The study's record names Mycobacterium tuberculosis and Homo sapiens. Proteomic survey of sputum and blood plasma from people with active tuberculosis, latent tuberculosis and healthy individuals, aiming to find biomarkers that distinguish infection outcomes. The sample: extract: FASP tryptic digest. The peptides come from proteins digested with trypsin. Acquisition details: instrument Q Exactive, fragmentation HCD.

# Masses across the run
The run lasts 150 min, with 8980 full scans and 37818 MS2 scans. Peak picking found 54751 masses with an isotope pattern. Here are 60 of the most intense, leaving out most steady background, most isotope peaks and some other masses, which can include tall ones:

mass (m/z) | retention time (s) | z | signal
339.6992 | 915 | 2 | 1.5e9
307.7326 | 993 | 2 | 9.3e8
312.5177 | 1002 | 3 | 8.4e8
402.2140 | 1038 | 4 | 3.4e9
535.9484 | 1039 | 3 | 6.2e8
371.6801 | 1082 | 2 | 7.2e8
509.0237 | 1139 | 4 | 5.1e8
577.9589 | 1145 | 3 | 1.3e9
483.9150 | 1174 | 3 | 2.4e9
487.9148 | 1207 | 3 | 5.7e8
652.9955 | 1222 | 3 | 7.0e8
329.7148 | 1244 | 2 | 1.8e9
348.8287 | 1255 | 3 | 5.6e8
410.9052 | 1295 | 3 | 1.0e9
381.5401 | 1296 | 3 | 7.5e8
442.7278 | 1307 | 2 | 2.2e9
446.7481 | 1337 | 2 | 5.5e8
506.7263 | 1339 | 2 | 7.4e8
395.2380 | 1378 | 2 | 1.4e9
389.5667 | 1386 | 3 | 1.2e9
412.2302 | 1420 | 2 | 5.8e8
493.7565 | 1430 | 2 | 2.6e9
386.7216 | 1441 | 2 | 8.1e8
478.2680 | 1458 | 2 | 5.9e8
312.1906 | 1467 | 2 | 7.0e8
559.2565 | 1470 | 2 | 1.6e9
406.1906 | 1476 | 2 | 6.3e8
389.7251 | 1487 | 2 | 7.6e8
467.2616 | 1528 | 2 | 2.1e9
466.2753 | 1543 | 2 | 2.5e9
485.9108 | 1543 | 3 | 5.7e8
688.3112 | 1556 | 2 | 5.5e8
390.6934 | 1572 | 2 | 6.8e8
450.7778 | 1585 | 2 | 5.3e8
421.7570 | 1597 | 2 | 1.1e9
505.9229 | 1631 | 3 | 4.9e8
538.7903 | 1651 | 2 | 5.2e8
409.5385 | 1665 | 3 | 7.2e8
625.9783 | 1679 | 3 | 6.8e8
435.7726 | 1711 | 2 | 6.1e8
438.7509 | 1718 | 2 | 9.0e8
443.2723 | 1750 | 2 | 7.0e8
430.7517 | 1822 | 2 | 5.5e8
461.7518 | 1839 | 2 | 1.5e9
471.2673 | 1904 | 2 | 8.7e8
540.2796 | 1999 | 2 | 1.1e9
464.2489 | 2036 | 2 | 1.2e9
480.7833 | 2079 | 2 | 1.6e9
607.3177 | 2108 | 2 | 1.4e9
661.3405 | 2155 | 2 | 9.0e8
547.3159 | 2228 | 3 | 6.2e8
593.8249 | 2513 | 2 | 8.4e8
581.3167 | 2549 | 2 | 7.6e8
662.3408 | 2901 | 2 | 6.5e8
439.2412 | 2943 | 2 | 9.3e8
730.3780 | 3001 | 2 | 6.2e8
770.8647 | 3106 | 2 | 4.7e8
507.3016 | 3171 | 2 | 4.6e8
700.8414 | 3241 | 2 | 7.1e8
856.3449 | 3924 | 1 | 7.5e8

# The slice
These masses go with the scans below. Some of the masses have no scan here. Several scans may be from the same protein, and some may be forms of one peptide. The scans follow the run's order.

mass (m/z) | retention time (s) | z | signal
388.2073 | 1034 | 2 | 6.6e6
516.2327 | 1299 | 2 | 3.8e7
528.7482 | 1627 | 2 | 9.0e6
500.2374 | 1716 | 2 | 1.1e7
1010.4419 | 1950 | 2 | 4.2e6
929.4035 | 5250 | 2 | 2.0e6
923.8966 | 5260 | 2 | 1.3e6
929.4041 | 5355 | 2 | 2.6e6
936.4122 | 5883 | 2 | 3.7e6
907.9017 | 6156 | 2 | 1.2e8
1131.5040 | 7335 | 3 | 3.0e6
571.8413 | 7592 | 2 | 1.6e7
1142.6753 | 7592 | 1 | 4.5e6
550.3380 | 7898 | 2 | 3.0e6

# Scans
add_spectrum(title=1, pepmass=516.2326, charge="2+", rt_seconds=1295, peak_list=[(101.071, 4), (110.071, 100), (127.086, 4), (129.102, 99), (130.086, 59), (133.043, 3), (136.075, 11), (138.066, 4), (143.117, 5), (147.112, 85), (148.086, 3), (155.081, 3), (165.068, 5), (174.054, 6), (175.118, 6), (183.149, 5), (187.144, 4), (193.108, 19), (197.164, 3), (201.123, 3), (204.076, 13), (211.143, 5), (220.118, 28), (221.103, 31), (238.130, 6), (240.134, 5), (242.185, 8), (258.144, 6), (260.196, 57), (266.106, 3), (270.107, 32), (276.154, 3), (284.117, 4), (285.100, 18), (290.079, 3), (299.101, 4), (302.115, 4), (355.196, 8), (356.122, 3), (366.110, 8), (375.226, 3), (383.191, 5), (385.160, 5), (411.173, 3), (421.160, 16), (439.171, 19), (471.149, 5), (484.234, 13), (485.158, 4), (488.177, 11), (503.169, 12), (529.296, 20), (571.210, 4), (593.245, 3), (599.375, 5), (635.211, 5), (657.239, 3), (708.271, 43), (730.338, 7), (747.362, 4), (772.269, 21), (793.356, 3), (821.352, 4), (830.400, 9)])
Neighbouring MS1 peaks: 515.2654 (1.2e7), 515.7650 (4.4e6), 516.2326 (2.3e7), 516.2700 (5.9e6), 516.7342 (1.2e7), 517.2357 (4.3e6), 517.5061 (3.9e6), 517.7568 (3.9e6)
Assigned peaks:
110.071	imm H
129.102	y1-18
147.112	y1
130.086	y1-17
260.196	y2
708.271	b6-64
270.107	internal PGD
221.103	b2-64
772.269	b6
529.296	y5
439.171	b3-64
285.100	b2
484.234	precursor-64^2+
503.169	b3
488.177	internal W(+31.99)PGD
830.400	y7-64
242.185	y2-18
366.110	internal M(+15.99)W(+31.99)
730.338	y6-17
383.191	internal PGDI
127.086	internal PG-28
485.158	b3-18
821.352	b7-64
747.362	y6
155.081	internal PG
657.239	b5
375.226	y3
593.245	b5-64
ID: HM(+15.99)W(+31.99)PGDIK
Reliability: fairly confident, 90%
Other possibilities: none close
Protein: Alpha-amylase 1A (AMY1A, P0DUB6) (or a close relative)

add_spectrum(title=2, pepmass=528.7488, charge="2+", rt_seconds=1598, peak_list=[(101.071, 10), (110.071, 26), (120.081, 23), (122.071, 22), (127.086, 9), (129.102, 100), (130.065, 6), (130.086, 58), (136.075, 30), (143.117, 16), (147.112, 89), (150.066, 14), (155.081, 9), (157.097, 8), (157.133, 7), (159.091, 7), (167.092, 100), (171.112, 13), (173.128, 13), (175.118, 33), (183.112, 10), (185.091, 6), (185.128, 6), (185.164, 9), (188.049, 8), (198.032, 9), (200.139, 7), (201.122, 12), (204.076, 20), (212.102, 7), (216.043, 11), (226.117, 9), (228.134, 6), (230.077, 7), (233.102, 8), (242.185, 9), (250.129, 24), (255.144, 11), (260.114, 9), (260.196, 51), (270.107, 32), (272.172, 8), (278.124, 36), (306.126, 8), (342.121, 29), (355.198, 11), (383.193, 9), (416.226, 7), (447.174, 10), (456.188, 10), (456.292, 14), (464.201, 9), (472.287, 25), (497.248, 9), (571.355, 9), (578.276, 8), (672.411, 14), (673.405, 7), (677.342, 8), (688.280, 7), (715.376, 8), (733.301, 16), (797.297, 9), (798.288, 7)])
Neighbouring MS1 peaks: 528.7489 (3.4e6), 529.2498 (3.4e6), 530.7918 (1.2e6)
Assigned peaks:
167.092	a1
129.102	y1-18
147.112	y1
130.086	y1-17
260.196	y2
278.124	b2-64
270.107	internal PGD
342.121	b2
110.071	imm H
733.301	b6-64
456.188	internal WPGD
383.193	internal PGDI
464.201	b3-64
242.185	y2-18
797.297	b6
715.376	y6
159.091	imm W
ID: H(+57.02)M(+15.99)WPGDIK
Reliability: doubtful, 20%
Other possibilities: (+57.02)-HM(+15.99)WPGDIK, doubtful, 10%
The peaks do not settle the modification site.
Protein: Alpha-amylase 1A (AMY1A, P0DUB6) (or a close relative), if the peptide is right

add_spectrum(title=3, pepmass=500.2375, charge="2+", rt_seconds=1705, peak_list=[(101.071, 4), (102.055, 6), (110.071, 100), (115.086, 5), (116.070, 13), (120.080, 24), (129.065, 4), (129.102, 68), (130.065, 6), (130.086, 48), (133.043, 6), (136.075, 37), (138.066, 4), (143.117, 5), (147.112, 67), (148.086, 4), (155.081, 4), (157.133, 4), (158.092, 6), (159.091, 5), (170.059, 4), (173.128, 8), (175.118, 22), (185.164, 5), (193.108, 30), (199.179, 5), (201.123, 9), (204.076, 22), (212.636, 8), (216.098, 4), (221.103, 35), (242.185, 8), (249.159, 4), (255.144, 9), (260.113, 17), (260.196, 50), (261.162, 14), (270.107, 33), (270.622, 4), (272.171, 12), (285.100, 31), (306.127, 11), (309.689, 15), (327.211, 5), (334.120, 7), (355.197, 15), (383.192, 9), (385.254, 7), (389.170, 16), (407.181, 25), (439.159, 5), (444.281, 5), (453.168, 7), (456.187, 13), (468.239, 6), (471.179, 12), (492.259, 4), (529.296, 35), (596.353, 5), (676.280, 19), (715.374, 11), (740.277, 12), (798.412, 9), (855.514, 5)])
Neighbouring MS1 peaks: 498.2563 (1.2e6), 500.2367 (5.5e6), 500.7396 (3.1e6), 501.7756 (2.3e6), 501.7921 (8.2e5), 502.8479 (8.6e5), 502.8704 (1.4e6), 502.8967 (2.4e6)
Compared with scan 1, the neutral mass is about 31.99 Da lighter. Recurring here: that scan's b2, y1, y2 and y5. Shifted by that mass: that scan's b3 to 471.179, b6 to 740.277, y6 to 715.374.
Assigned peaks:
110.071	imm H
129.102	y1-18
147.112	y1
260.196	y2
130.086	y1-17
221.103	b2-64
529.296	y5
270.107	internal PGD
285.100	b2
407.181	b3-64
676.280	b6-64
456.187	internal WPGD
740.277	b6
471.179	b3
715.374	y6
798.412	y7-64
383.192	internal PGDI
242.185	y2-18
453.168	b3-18
468.239	precursor-64^2+
159.091	imm W
ID: HM(+15.99)WPGDIK
Reliability: confident, 98%
Other possibilities: none close
Protein: Alpha-amylase 1A (AMY1A, P0DUB6) (or a close relative)

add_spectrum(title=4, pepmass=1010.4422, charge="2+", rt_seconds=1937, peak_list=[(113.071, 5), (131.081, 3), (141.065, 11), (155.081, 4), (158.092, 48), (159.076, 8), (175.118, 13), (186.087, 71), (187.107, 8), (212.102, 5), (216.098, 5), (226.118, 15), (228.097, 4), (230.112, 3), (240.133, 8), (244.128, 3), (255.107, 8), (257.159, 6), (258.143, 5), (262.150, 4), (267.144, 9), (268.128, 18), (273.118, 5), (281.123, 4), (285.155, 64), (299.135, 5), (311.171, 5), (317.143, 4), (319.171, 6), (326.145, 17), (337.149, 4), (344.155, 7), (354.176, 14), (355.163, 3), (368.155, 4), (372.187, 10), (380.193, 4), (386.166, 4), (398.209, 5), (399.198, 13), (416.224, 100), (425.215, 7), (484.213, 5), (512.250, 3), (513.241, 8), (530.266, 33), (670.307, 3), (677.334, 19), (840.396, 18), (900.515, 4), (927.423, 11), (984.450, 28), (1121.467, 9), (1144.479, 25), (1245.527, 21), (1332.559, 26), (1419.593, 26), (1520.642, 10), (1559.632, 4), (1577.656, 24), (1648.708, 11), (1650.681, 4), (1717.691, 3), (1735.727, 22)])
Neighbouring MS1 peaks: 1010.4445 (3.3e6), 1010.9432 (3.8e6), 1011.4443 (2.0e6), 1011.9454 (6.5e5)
Assigned peaks:
416.224	y4
186.087	b2
285.155	b3
158.092	a2
530.266	y5
984.450	y9
1332.559	y12
1419.593	y13
1144.479	y10
1577.656	y15
1735.727	y17
1245.527	y11
677.334	y6
268.128	b3-17
840.396	y7
354.176	b4-18
175.118	y1
399.198	y4-17
1648.708	y16
141.065	internal SA-18
927.423	y8
372.187	b4
1520.642	y14
267.144	b3-18
240.133	internal AVS-18
513.241	y5-17
159.076	internal SA
187.107	internal VS
425.215	b5-18
257.159	a3
319.171	y3
398.209	y4-18
212.102	internal NP
258.143	internal AVS
216.098	internal SAG
317.143	internal SAGT
262.150	y2
155.081	internal PG
355.163	b4-17
670.307	b8-18
512.250	y5-18
131.081	internal SA-28
230.112	internal AGT
ID: NAVSAGTSSTC(+57.02)GSYFNPGSR
Reliability: confident, 99%
Other possibilities: none close
Protein: Alpha-amylase 1A (AMY1A, P0DUB6) (or a close relative)

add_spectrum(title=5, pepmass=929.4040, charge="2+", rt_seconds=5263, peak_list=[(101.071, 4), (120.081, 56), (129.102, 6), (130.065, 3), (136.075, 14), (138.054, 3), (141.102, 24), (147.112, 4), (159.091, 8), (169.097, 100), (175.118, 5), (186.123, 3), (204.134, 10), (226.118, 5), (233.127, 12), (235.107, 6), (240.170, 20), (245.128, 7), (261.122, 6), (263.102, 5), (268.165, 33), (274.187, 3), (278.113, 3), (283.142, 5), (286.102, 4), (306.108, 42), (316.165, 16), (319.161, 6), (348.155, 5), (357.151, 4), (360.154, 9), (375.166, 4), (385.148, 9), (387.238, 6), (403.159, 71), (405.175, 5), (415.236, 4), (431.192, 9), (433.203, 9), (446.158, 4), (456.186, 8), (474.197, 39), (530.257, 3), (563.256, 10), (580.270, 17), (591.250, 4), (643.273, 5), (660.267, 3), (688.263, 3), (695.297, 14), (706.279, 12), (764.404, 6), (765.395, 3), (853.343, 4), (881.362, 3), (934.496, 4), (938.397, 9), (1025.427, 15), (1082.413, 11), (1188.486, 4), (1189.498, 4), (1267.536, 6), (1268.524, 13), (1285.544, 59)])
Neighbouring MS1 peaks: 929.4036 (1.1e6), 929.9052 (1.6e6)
Assigned peaks:
169.097	internal PA
403.159	b3
1285.544	y11
120.081	imm F
306.108	b2
474.197	b4
268.165	internal PAV
141.102	internal PA-28
580.270	y5
316.165	internal FPA
1025.427	y9
695.297	y6
136.075	imm Y
1268.524	y11-17
233.127	internal PY-28
706.279	internal PYSGWD
204.134	y2
938.397	y8
433.203	y4
385.148	b3-18
456.186	b4-18
159.091	imm W
245.128	internal FP
261.122	internal PY
129.102	y1-18
1267.536	y11-18
235.107	internal DF-28
319.161	y3
643.273	y11^2+
348.155	internal PYS
263.102	internal DF
405.175	internal PYSG
147.112	y1
375.166	a3
1189.498	y10 isotope
1188.486	y10
591.250	internal PYSGW
278.113	a2
186.123	y2-18
ID: (+43.01)-DFPAVPYSGWDFNDGK
Reliability: fairly confident, 90%
Other possibilities: none close
Protein: Alpha-amylase 1A (AMY1A, P0DUB6) (or a close relative)

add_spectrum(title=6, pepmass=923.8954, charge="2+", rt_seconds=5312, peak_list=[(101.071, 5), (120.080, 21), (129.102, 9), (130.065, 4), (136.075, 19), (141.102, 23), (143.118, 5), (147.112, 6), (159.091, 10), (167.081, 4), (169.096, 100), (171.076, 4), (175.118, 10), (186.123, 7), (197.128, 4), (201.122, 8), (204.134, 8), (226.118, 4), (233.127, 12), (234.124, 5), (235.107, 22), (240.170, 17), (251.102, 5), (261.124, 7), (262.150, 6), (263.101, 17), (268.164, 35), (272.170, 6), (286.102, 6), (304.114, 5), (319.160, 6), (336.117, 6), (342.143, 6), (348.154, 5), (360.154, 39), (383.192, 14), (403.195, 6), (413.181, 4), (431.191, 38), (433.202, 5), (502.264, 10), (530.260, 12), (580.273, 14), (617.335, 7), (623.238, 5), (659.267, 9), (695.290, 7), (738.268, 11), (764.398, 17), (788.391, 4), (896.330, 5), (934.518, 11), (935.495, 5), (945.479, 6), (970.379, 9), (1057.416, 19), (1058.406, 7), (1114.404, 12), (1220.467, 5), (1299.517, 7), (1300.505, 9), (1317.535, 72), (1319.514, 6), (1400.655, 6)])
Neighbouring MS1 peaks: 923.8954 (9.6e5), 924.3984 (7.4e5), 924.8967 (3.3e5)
Against scan 5, the neutral mass is about 11.02 Da lighter. Recurring here: that scan's y1, y2, y3, y4, y5 and y6.
Assigned peaks:
169.096	internal PA
1317.535	y11
360.154	b3
431.191	b4
268.164	internal PAV
141.102	internal PA-28
235.107	a2
120.080	imm F
1057.416	y9
136.075	imm Y
263.101	b2
580.273	y5
233.127	internal PY-28
530.260	b5
738.268	internal PYSGW(+31.99)D
502.264	a5
159.091	imm W
129.102	y1-18
970.379	y8
1300.505	y11-17
659.267	y11^2+
204.134	y2
695.290	y6
1299.517	y11-18
186.123	y2-18
261.124	internal PY
319.160	y3
147.112	y1
342.143	b3-18
403.195	a4
1220.467	y10
433.202	y4
896.330	y7-17
348.154	internal PYS
251.102	internal YS
413.181	b4-18
197.128	internal VP
ID: DFPAVPYSGW(+31.99)DFNDGK
Reliability: fairly confident, 90%
Other possibilities: none close
Protein: Alpha-amylase 1A (AMY1A, P0DUB6) (or a close relative)

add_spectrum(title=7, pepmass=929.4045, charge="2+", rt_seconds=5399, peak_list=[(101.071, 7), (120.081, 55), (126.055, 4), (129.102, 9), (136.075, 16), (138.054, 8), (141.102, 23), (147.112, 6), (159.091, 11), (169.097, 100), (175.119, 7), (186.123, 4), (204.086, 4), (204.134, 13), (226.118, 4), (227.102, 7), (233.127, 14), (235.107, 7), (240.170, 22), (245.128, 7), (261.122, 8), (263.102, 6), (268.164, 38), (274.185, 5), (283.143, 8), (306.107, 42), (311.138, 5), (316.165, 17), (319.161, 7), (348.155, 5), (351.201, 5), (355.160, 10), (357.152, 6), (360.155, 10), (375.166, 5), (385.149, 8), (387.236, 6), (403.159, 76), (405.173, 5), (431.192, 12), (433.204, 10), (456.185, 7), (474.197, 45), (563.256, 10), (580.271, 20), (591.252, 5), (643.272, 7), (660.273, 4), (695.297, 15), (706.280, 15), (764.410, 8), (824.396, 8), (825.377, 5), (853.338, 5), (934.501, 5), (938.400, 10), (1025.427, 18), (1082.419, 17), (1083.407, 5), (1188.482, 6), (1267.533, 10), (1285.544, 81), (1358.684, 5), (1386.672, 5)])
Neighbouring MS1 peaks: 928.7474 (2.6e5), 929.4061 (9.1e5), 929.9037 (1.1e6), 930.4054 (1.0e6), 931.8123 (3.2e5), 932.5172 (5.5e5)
Same precursor as scan 5, but 2 min later. Shared peaks include scan 5's y4, y5, y6, y8, y9, y10, y11 and y11^2+.
Assigned peaks:
169.097	internal PA
1285.544	y11
403.159	b3
120.081	imm F
474.197	b4
306.107	b2
268.164	internal PAV
141.102	internal PA-28
580.271	y5
1025.427	y9
316.165	internal FPA
136.075	imm Y
695.297	y6
706.280	internal PYSGWD
233.127	internal PY-28
204.134	y2
159.091	imm W
433.204	y4
938.400	y8
1267.533	y11-18
129.102	y1-18
261.122	internal PY
385.149	b3-18
643.272	y11^2+
319.161	y3
235.107	internal DF-28
456.185	b4-18
245.128	internal FP
263.102	internal DF
1188.482	y10
147.112	y1
375.166	a3
348.155	internal PYS
591.252	internal PYSGW
405.173	internal PYSG
186.123	y2-18
ID: (+43.01)-DFPAVPYSGWDFNDGK
Reliability: fairly confident, 85%
Other possibilities: none close
Protein: Alpha-amylase 1A (AMY1A, P0DUB6) (or a close relative)

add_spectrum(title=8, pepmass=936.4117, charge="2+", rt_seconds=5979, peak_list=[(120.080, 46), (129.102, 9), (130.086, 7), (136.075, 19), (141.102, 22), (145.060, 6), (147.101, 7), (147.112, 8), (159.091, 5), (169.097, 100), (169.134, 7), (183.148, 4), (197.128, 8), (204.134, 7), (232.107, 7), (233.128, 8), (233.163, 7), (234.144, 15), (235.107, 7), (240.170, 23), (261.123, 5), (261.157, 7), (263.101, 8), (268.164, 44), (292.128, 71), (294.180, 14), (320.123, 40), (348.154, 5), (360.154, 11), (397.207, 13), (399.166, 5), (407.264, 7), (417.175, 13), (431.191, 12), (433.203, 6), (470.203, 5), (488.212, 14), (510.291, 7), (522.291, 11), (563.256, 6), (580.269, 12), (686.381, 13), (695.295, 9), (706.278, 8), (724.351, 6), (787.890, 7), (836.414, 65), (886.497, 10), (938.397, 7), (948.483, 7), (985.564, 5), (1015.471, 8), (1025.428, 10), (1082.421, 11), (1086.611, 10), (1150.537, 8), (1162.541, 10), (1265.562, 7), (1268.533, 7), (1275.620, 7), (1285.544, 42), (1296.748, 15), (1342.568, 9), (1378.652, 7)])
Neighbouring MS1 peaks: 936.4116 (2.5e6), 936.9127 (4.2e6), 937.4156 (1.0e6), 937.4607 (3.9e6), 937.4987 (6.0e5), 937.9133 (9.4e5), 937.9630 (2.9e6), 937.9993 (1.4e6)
Relative to scan 7, this peptide measures about 14.01 Da heavier. Shared peaks include scan 7's y1, y2, y4, y5, y6, y8, y9 and y11. Moved by the same mass: that scan's b2 to 320.123, b3 to 417.175, b4 to 488.212.
Assigned peaks:
292.128	a2
120.080	imm F
268.164	internal PAV
1285.544	y11
320.123	b2
136.075	imm Y
488.212	b4
417.175	b3
580.269	y5
1025.428	y9
695.295	y6
129.102	y1-18
706.278	internal PYSGWD
147.112	y1
130.086	y1-17
204.134	y2
938.397	y8
145.060	a1
433.203	y4
470.203	b4-18
399.166	b3-18
348.154	internal PYS
159.091	imm W
ID: (+57.02)-DFPAVPYSGWDFNDGK
Reliability: leaning, 65%
Other possibilities: D(+57.02)FPAVPYSGWDFNDGK, doubtful, 5%
The peaks do not settle the modification site.
Protein: Alpha-amylase 1A (AMY1A, P0DUB6) (or a close relative), if the peptide is right

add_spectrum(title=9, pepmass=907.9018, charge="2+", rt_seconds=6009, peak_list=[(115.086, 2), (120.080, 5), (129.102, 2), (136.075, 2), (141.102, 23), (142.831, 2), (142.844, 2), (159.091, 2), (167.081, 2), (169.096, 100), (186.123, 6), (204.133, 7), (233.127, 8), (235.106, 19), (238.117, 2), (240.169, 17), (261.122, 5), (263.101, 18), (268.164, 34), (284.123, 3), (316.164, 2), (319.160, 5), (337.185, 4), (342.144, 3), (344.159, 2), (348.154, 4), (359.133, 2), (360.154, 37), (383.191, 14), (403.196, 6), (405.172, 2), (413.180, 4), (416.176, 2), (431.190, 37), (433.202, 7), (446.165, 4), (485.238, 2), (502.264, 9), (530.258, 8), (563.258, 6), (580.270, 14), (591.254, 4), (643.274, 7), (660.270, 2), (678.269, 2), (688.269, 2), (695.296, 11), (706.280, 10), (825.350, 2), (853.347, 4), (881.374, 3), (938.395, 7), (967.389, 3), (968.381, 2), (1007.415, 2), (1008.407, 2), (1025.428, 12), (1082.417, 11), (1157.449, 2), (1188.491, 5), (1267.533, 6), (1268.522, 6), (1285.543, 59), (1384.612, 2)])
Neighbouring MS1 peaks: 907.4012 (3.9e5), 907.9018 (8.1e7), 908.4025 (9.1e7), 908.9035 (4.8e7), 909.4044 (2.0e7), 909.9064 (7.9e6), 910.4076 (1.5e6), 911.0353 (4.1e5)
Relative to scan 6, this peptide measures about 31.99 Da lighter. The peaks in common include that scan's b3, b4, b5, y2, y3, y4, y5 and y6. Moved by the same mass, divided by the ion's charge: scan 6's y8 to 938.395, y9 to 1025.428, y10 to 1188.491, y11 to 1285.543, y11^2+ to 643.274.
Assigned peaks:
169.096	internal PA
1285.543	y11
431.190	b4
360.154	b3
268.164	internal PAV
141.102	internal PA-28
235.106	a2
263.101	b2
580.270	y5
1025.428	y9
695.296	y6
706.280	internal PYSGWD
502.264	a5
233.127	internal PY-28
530.258	b5
204.133	y2
433.202	y4
938.395	y8
643.274	y11^2+
1268.522	y11-17
186.123	y2-18
1267.533	y11-18
403.196	a4
319.160	y3
261.122	internal PY
1188.491	y10
120.080	imm F
413.180	b4-18
348.154	internal PYS
446.165	internal SGWD
591.254	internal PYSGW
881.374	y7
342.144	b3-18
1384.612	y12
129.102	y1-18
678.269	y6-17
159.091	imm W
359.133	internal GWD
316.164	internal FPA
405.172	internal PYSG
136.075	imm Y
416.176	y4-17
1008.407	y9-17
1007.415	y9-18
ID: DFPAVPYSGWDFNDGK
Reliability: confident, 99%
Other possibilities: none close
Protein: Alpha-amylase 1A (AMY1A, P0DUB6) (or a close relative)

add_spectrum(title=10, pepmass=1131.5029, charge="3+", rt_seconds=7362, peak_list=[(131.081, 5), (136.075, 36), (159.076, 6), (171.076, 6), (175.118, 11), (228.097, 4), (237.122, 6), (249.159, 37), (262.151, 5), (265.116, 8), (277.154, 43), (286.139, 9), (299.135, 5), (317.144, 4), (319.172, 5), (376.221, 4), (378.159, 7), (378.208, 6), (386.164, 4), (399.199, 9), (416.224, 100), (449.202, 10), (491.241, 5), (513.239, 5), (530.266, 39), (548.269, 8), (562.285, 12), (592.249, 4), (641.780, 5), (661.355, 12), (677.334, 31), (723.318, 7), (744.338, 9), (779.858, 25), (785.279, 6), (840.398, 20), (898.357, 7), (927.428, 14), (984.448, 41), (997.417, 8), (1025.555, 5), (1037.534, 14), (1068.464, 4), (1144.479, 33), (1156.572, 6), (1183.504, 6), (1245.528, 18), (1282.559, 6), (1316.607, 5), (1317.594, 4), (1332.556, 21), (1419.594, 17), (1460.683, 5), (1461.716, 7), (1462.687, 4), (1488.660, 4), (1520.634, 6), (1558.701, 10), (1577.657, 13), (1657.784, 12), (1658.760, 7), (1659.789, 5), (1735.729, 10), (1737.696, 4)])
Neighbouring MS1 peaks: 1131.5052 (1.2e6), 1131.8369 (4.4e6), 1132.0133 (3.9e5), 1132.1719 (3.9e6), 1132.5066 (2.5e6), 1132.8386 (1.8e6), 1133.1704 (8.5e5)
Relative to scan 4, the neutral mass is about 1372.62 Da heavier. Shared peaks include that scan's y9, y10, y11, y12, y13, y14, y15 and y17. Moved by the same mass: that scan's b2 to 1558.701 (b14 here), b3 to 1657.784 (b15 here).
Assigned peaks:
416.224	y4
277.154	b2
984.448	y9
530.266	y5
249.159	a2
136.075	imm Y
1144.479	y10
677.334	y6
779.858	b14^2+
1332.556	y12
840.398	y7
1245.528	y11
1419.594	y13
927.428	y8
1577.657	y15
661.355	b6
1657.784	b15
562.285	b5
175.118	y1
1558.701	b14
1735.729	y17
449.202	internal YVDA
744.338	b13^2+
399.199	y4-17
286.139	internal VDA
1156.572	b10
159.076	internal SA
1520.634	y14
319.172	y3
262.151	y2
1316.607	b11
513.239	y5-17
131.081	internal SA-28
376.221	b3
317.144	internal SAGT
ID: IYVDAVINHMC(+57.02)GNAVSAGTSSTC(+57.02)GSYFNPGSR
Reliability: confident, 99%
Other possibilities: none close
Protein: Alpha-amylase 1A (AMY1A, P0DUB6) (or a close relative)

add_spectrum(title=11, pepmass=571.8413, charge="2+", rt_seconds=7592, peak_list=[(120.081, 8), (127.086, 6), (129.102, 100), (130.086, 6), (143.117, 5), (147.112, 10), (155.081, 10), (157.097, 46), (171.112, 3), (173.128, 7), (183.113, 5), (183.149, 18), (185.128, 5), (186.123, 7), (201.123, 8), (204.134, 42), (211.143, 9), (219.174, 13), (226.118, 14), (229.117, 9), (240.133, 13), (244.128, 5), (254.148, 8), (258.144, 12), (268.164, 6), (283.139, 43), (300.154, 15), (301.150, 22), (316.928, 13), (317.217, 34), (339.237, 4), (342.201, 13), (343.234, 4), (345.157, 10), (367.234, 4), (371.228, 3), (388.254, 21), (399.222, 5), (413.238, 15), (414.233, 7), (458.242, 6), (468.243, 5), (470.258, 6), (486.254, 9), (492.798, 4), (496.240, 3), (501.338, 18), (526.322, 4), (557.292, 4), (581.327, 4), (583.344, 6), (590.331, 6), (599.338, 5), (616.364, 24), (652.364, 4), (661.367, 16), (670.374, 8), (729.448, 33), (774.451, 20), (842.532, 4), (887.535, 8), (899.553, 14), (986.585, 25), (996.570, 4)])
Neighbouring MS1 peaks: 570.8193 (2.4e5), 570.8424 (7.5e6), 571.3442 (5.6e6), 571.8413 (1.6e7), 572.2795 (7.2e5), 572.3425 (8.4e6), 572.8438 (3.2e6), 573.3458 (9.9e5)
Assigned peaks:
129.102	a1
157.097	b1
283.139	b3-18
204.134	y2
317.217	y3
729.448	y7
986.585	y10
616.364	y6
301.150	b3
388.254	y4
501.338	y5
300.154	internal DLA
413.238	internal LDLA
226.118	b2-18
899.553	y9
342.201	internal LLD
240.133	internal SGL-18
258.144	internal SGL
147.112	y1
229.117	internal LD
201.123	internal LD-28
186.123	y2-18
414.233	b4
130.086	y1-17
399.222	internal GLLD
143.117	internal GL-28
599.338	y6-17
185.128	internal LA
244.128	b2
842.532	y8
996.570	b10
371.228	y4-17
171.112	internal GL
ID: (+43.01)-LSGLLDLALGK
Reliability: fairly confident, 90%
Other possibilities: none close
Protein: Alpha-amylase 1A (AMY1A, P0DUB6)

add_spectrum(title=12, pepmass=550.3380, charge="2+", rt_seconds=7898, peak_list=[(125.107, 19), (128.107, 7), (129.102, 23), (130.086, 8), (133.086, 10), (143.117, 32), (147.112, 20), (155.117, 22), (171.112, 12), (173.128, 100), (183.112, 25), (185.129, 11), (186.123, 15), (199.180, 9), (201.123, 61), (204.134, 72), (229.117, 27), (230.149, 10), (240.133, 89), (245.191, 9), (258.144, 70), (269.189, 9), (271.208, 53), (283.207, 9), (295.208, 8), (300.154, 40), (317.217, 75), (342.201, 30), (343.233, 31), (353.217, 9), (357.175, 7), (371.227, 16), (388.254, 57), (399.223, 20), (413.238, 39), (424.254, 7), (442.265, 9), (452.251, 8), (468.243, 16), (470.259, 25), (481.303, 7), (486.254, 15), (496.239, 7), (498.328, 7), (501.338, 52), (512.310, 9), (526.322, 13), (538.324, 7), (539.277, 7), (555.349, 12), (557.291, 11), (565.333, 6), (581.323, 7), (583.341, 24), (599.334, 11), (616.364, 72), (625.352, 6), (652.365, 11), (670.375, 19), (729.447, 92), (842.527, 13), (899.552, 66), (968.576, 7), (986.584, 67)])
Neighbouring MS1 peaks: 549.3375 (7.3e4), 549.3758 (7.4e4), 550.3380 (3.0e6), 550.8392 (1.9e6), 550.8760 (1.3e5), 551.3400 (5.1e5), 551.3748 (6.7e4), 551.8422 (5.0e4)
Compared with scan 11, the neutral mass is about 43.01 Da lighter. The peaks in common include that scan's y3, y4, y5, y6, y7, y8, y9 and y10. Moved by the same mass: scan 11's b2 to 201.123, b3 to 258.144, b4 to 371.227.
Assigned peaks:
173.128	a2
729.447	y7
240.133	b3-18
317.217	y3
616.364	y6
204.134	y2
258.144	b3
986.584	y10
899.552	y9
201.123	b2
388.254	y4
501.338	y5
300.154	internal DLA
413.238	internal LDLA
143.117	internal GL-28
343.233	a4
342.201	internal LLD
229.117	internal LD
183.112	b2-18
129.102	y1-18
399.223	internal GLLD
147.112	y1
371.227	b4
186.123	y2-18
842.527	y8
171.112	internal GL
185.129	internal LA
599.334	b6
230.149	a3
353.217	b4-18
130.086	y1-17
968.576	y10-18
581.323	b6-18
ID: LSGLLDLALGK
Reliability: confident, 99%
Other possibilities: none close
Protein: Alpha-amylase 1A (AMY1A, P0DUB6)

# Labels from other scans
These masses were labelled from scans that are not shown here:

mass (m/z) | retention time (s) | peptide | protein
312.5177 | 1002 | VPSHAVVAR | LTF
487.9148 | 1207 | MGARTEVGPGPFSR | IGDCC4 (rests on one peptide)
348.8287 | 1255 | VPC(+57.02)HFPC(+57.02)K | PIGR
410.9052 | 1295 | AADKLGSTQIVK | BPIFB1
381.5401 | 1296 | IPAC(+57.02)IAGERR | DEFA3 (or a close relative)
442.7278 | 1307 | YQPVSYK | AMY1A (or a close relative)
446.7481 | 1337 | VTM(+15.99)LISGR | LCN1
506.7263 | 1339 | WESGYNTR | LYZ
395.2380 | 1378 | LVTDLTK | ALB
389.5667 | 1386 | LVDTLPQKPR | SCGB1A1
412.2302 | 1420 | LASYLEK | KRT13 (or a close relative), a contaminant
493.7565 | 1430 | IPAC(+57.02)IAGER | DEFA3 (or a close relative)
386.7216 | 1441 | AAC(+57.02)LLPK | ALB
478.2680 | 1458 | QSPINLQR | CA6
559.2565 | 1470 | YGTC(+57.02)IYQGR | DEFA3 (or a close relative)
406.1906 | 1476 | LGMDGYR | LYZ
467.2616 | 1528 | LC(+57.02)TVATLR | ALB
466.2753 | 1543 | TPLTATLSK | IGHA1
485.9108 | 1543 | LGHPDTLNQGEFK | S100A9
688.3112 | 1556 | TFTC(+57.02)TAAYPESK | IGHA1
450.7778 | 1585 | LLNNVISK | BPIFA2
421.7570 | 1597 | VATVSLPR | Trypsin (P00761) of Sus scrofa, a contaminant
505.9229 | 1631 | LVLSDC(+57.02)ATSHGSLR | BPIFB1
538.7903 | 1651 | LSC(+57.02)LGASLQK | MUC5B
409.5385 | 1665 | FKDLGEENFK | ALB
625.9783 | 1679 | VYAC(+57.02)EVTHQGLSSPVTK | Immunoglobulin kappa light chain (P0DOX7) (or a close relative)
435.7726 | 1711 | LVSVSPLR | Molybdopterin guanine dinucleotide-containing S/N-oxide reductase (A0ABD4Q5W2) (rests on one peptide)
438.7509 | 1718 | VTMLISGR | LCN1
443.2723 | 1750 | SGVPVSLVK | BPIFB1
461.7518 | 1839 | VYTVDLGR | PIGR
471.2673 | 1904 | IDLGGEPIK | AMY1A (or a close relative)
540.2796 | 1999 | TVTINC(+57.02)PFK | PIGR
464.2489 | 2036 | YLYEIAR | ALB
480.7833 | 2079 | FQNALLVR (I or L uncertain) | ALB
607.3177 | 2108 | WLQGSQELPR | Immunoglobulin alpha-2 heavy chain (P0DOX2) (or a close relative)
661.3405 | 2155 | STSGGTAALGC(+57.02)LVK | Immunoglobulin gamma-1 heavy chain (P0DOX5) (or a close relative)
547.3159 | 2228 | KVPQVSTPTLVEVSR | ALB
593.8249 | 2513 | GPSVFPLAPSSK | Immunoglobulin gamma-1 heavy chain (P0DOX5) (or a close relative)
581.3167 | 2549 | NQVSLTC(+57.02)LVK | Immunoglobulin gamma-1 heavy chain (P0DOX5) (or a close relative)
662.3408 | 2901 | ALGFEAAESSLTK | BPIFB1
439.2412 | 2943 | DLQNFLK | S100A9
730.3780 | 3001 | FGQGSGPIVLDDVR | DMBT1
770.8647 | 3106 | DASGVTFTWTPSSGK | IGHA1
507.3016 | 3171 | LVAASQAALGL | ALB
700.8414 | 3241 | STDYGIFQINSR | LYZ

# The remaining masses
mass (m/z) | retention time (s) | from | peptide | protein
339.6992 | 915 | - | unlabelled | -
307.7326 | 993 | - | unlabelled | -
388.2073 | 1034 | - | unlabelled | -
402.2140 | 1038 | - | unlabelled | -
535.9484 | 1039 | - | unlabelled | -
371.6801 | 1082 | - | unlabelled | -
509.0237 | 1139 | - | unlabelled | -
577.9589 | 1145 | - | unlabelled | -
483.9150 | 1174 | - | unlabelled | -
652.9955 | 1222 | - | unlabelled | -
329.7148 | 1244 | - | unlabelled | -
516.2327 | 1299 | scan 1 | HM(+15.99)W(+31.99)PGDIK | AMY1A (or a close relative)
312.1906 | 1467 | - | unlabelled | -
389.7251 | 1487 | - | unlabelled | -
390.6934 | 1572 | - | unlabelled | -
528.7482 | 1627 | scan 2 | H(+57.02)M(+15.99)WPGDIK (only a guess) | AMY1A (or a close relative), if the peptide is right
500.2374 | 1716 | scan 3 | HM(+15.99)WPGDIK | AMY1A (or a close relative)
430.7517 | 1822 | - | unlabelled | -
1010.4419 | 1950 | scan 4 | NAVSAGTSSTC(+57.02)GSYFNPGSR | AMY1A (or a close relative)
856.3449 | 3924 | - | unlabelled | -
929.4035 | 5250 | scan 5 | (+43.01)-DFPAVPYSGWDFNDGK | AMY1A (or a close relative)
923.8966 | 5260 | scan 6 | DFPAVPYSGW(+31.99)DFNDGK | AMY1A (or a close relative)
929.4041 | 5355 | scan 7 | (+43.01)-DFPAVPYSGWDFNDGK | AMY1A (or a close relative)
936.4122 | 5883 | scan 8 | (+57.02)-DFPAVPYSGWDFNDGK (uncertain) | AMY1A (or a close relative), if the peptide is right
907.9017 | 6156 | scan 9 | DFPAVPYSGWDFNDGK | AMY1A (or a close relative)
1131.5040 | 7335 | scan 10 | IYVDAVINHMC(+57.02)GNAVSAGTSSTC(+57.02)GSYFNPGSR | AMY1A (or a close relative)
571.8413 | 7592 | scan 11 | (+43.01)-LSGLLDLALGK | AMY1A
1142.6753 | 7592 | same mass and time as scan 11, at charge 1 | (+43.01)-LSGLLDLALGK | AMY1A
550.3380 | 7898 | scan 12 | LSGLLDLALGK | AMY1A

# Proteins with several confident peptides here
- Scans 1, 3, 4, 5, 6, 7, 9, 10, 11 and 12: 5 peptides of Alpha-amylase 1A (AMY1A, P0DUB6). These scans cover residues 108-155, 177-187 and 216-223 of its 511 residues. 4 of the peptides could also come from a close relative. Scans 2 and 8 may belong here too.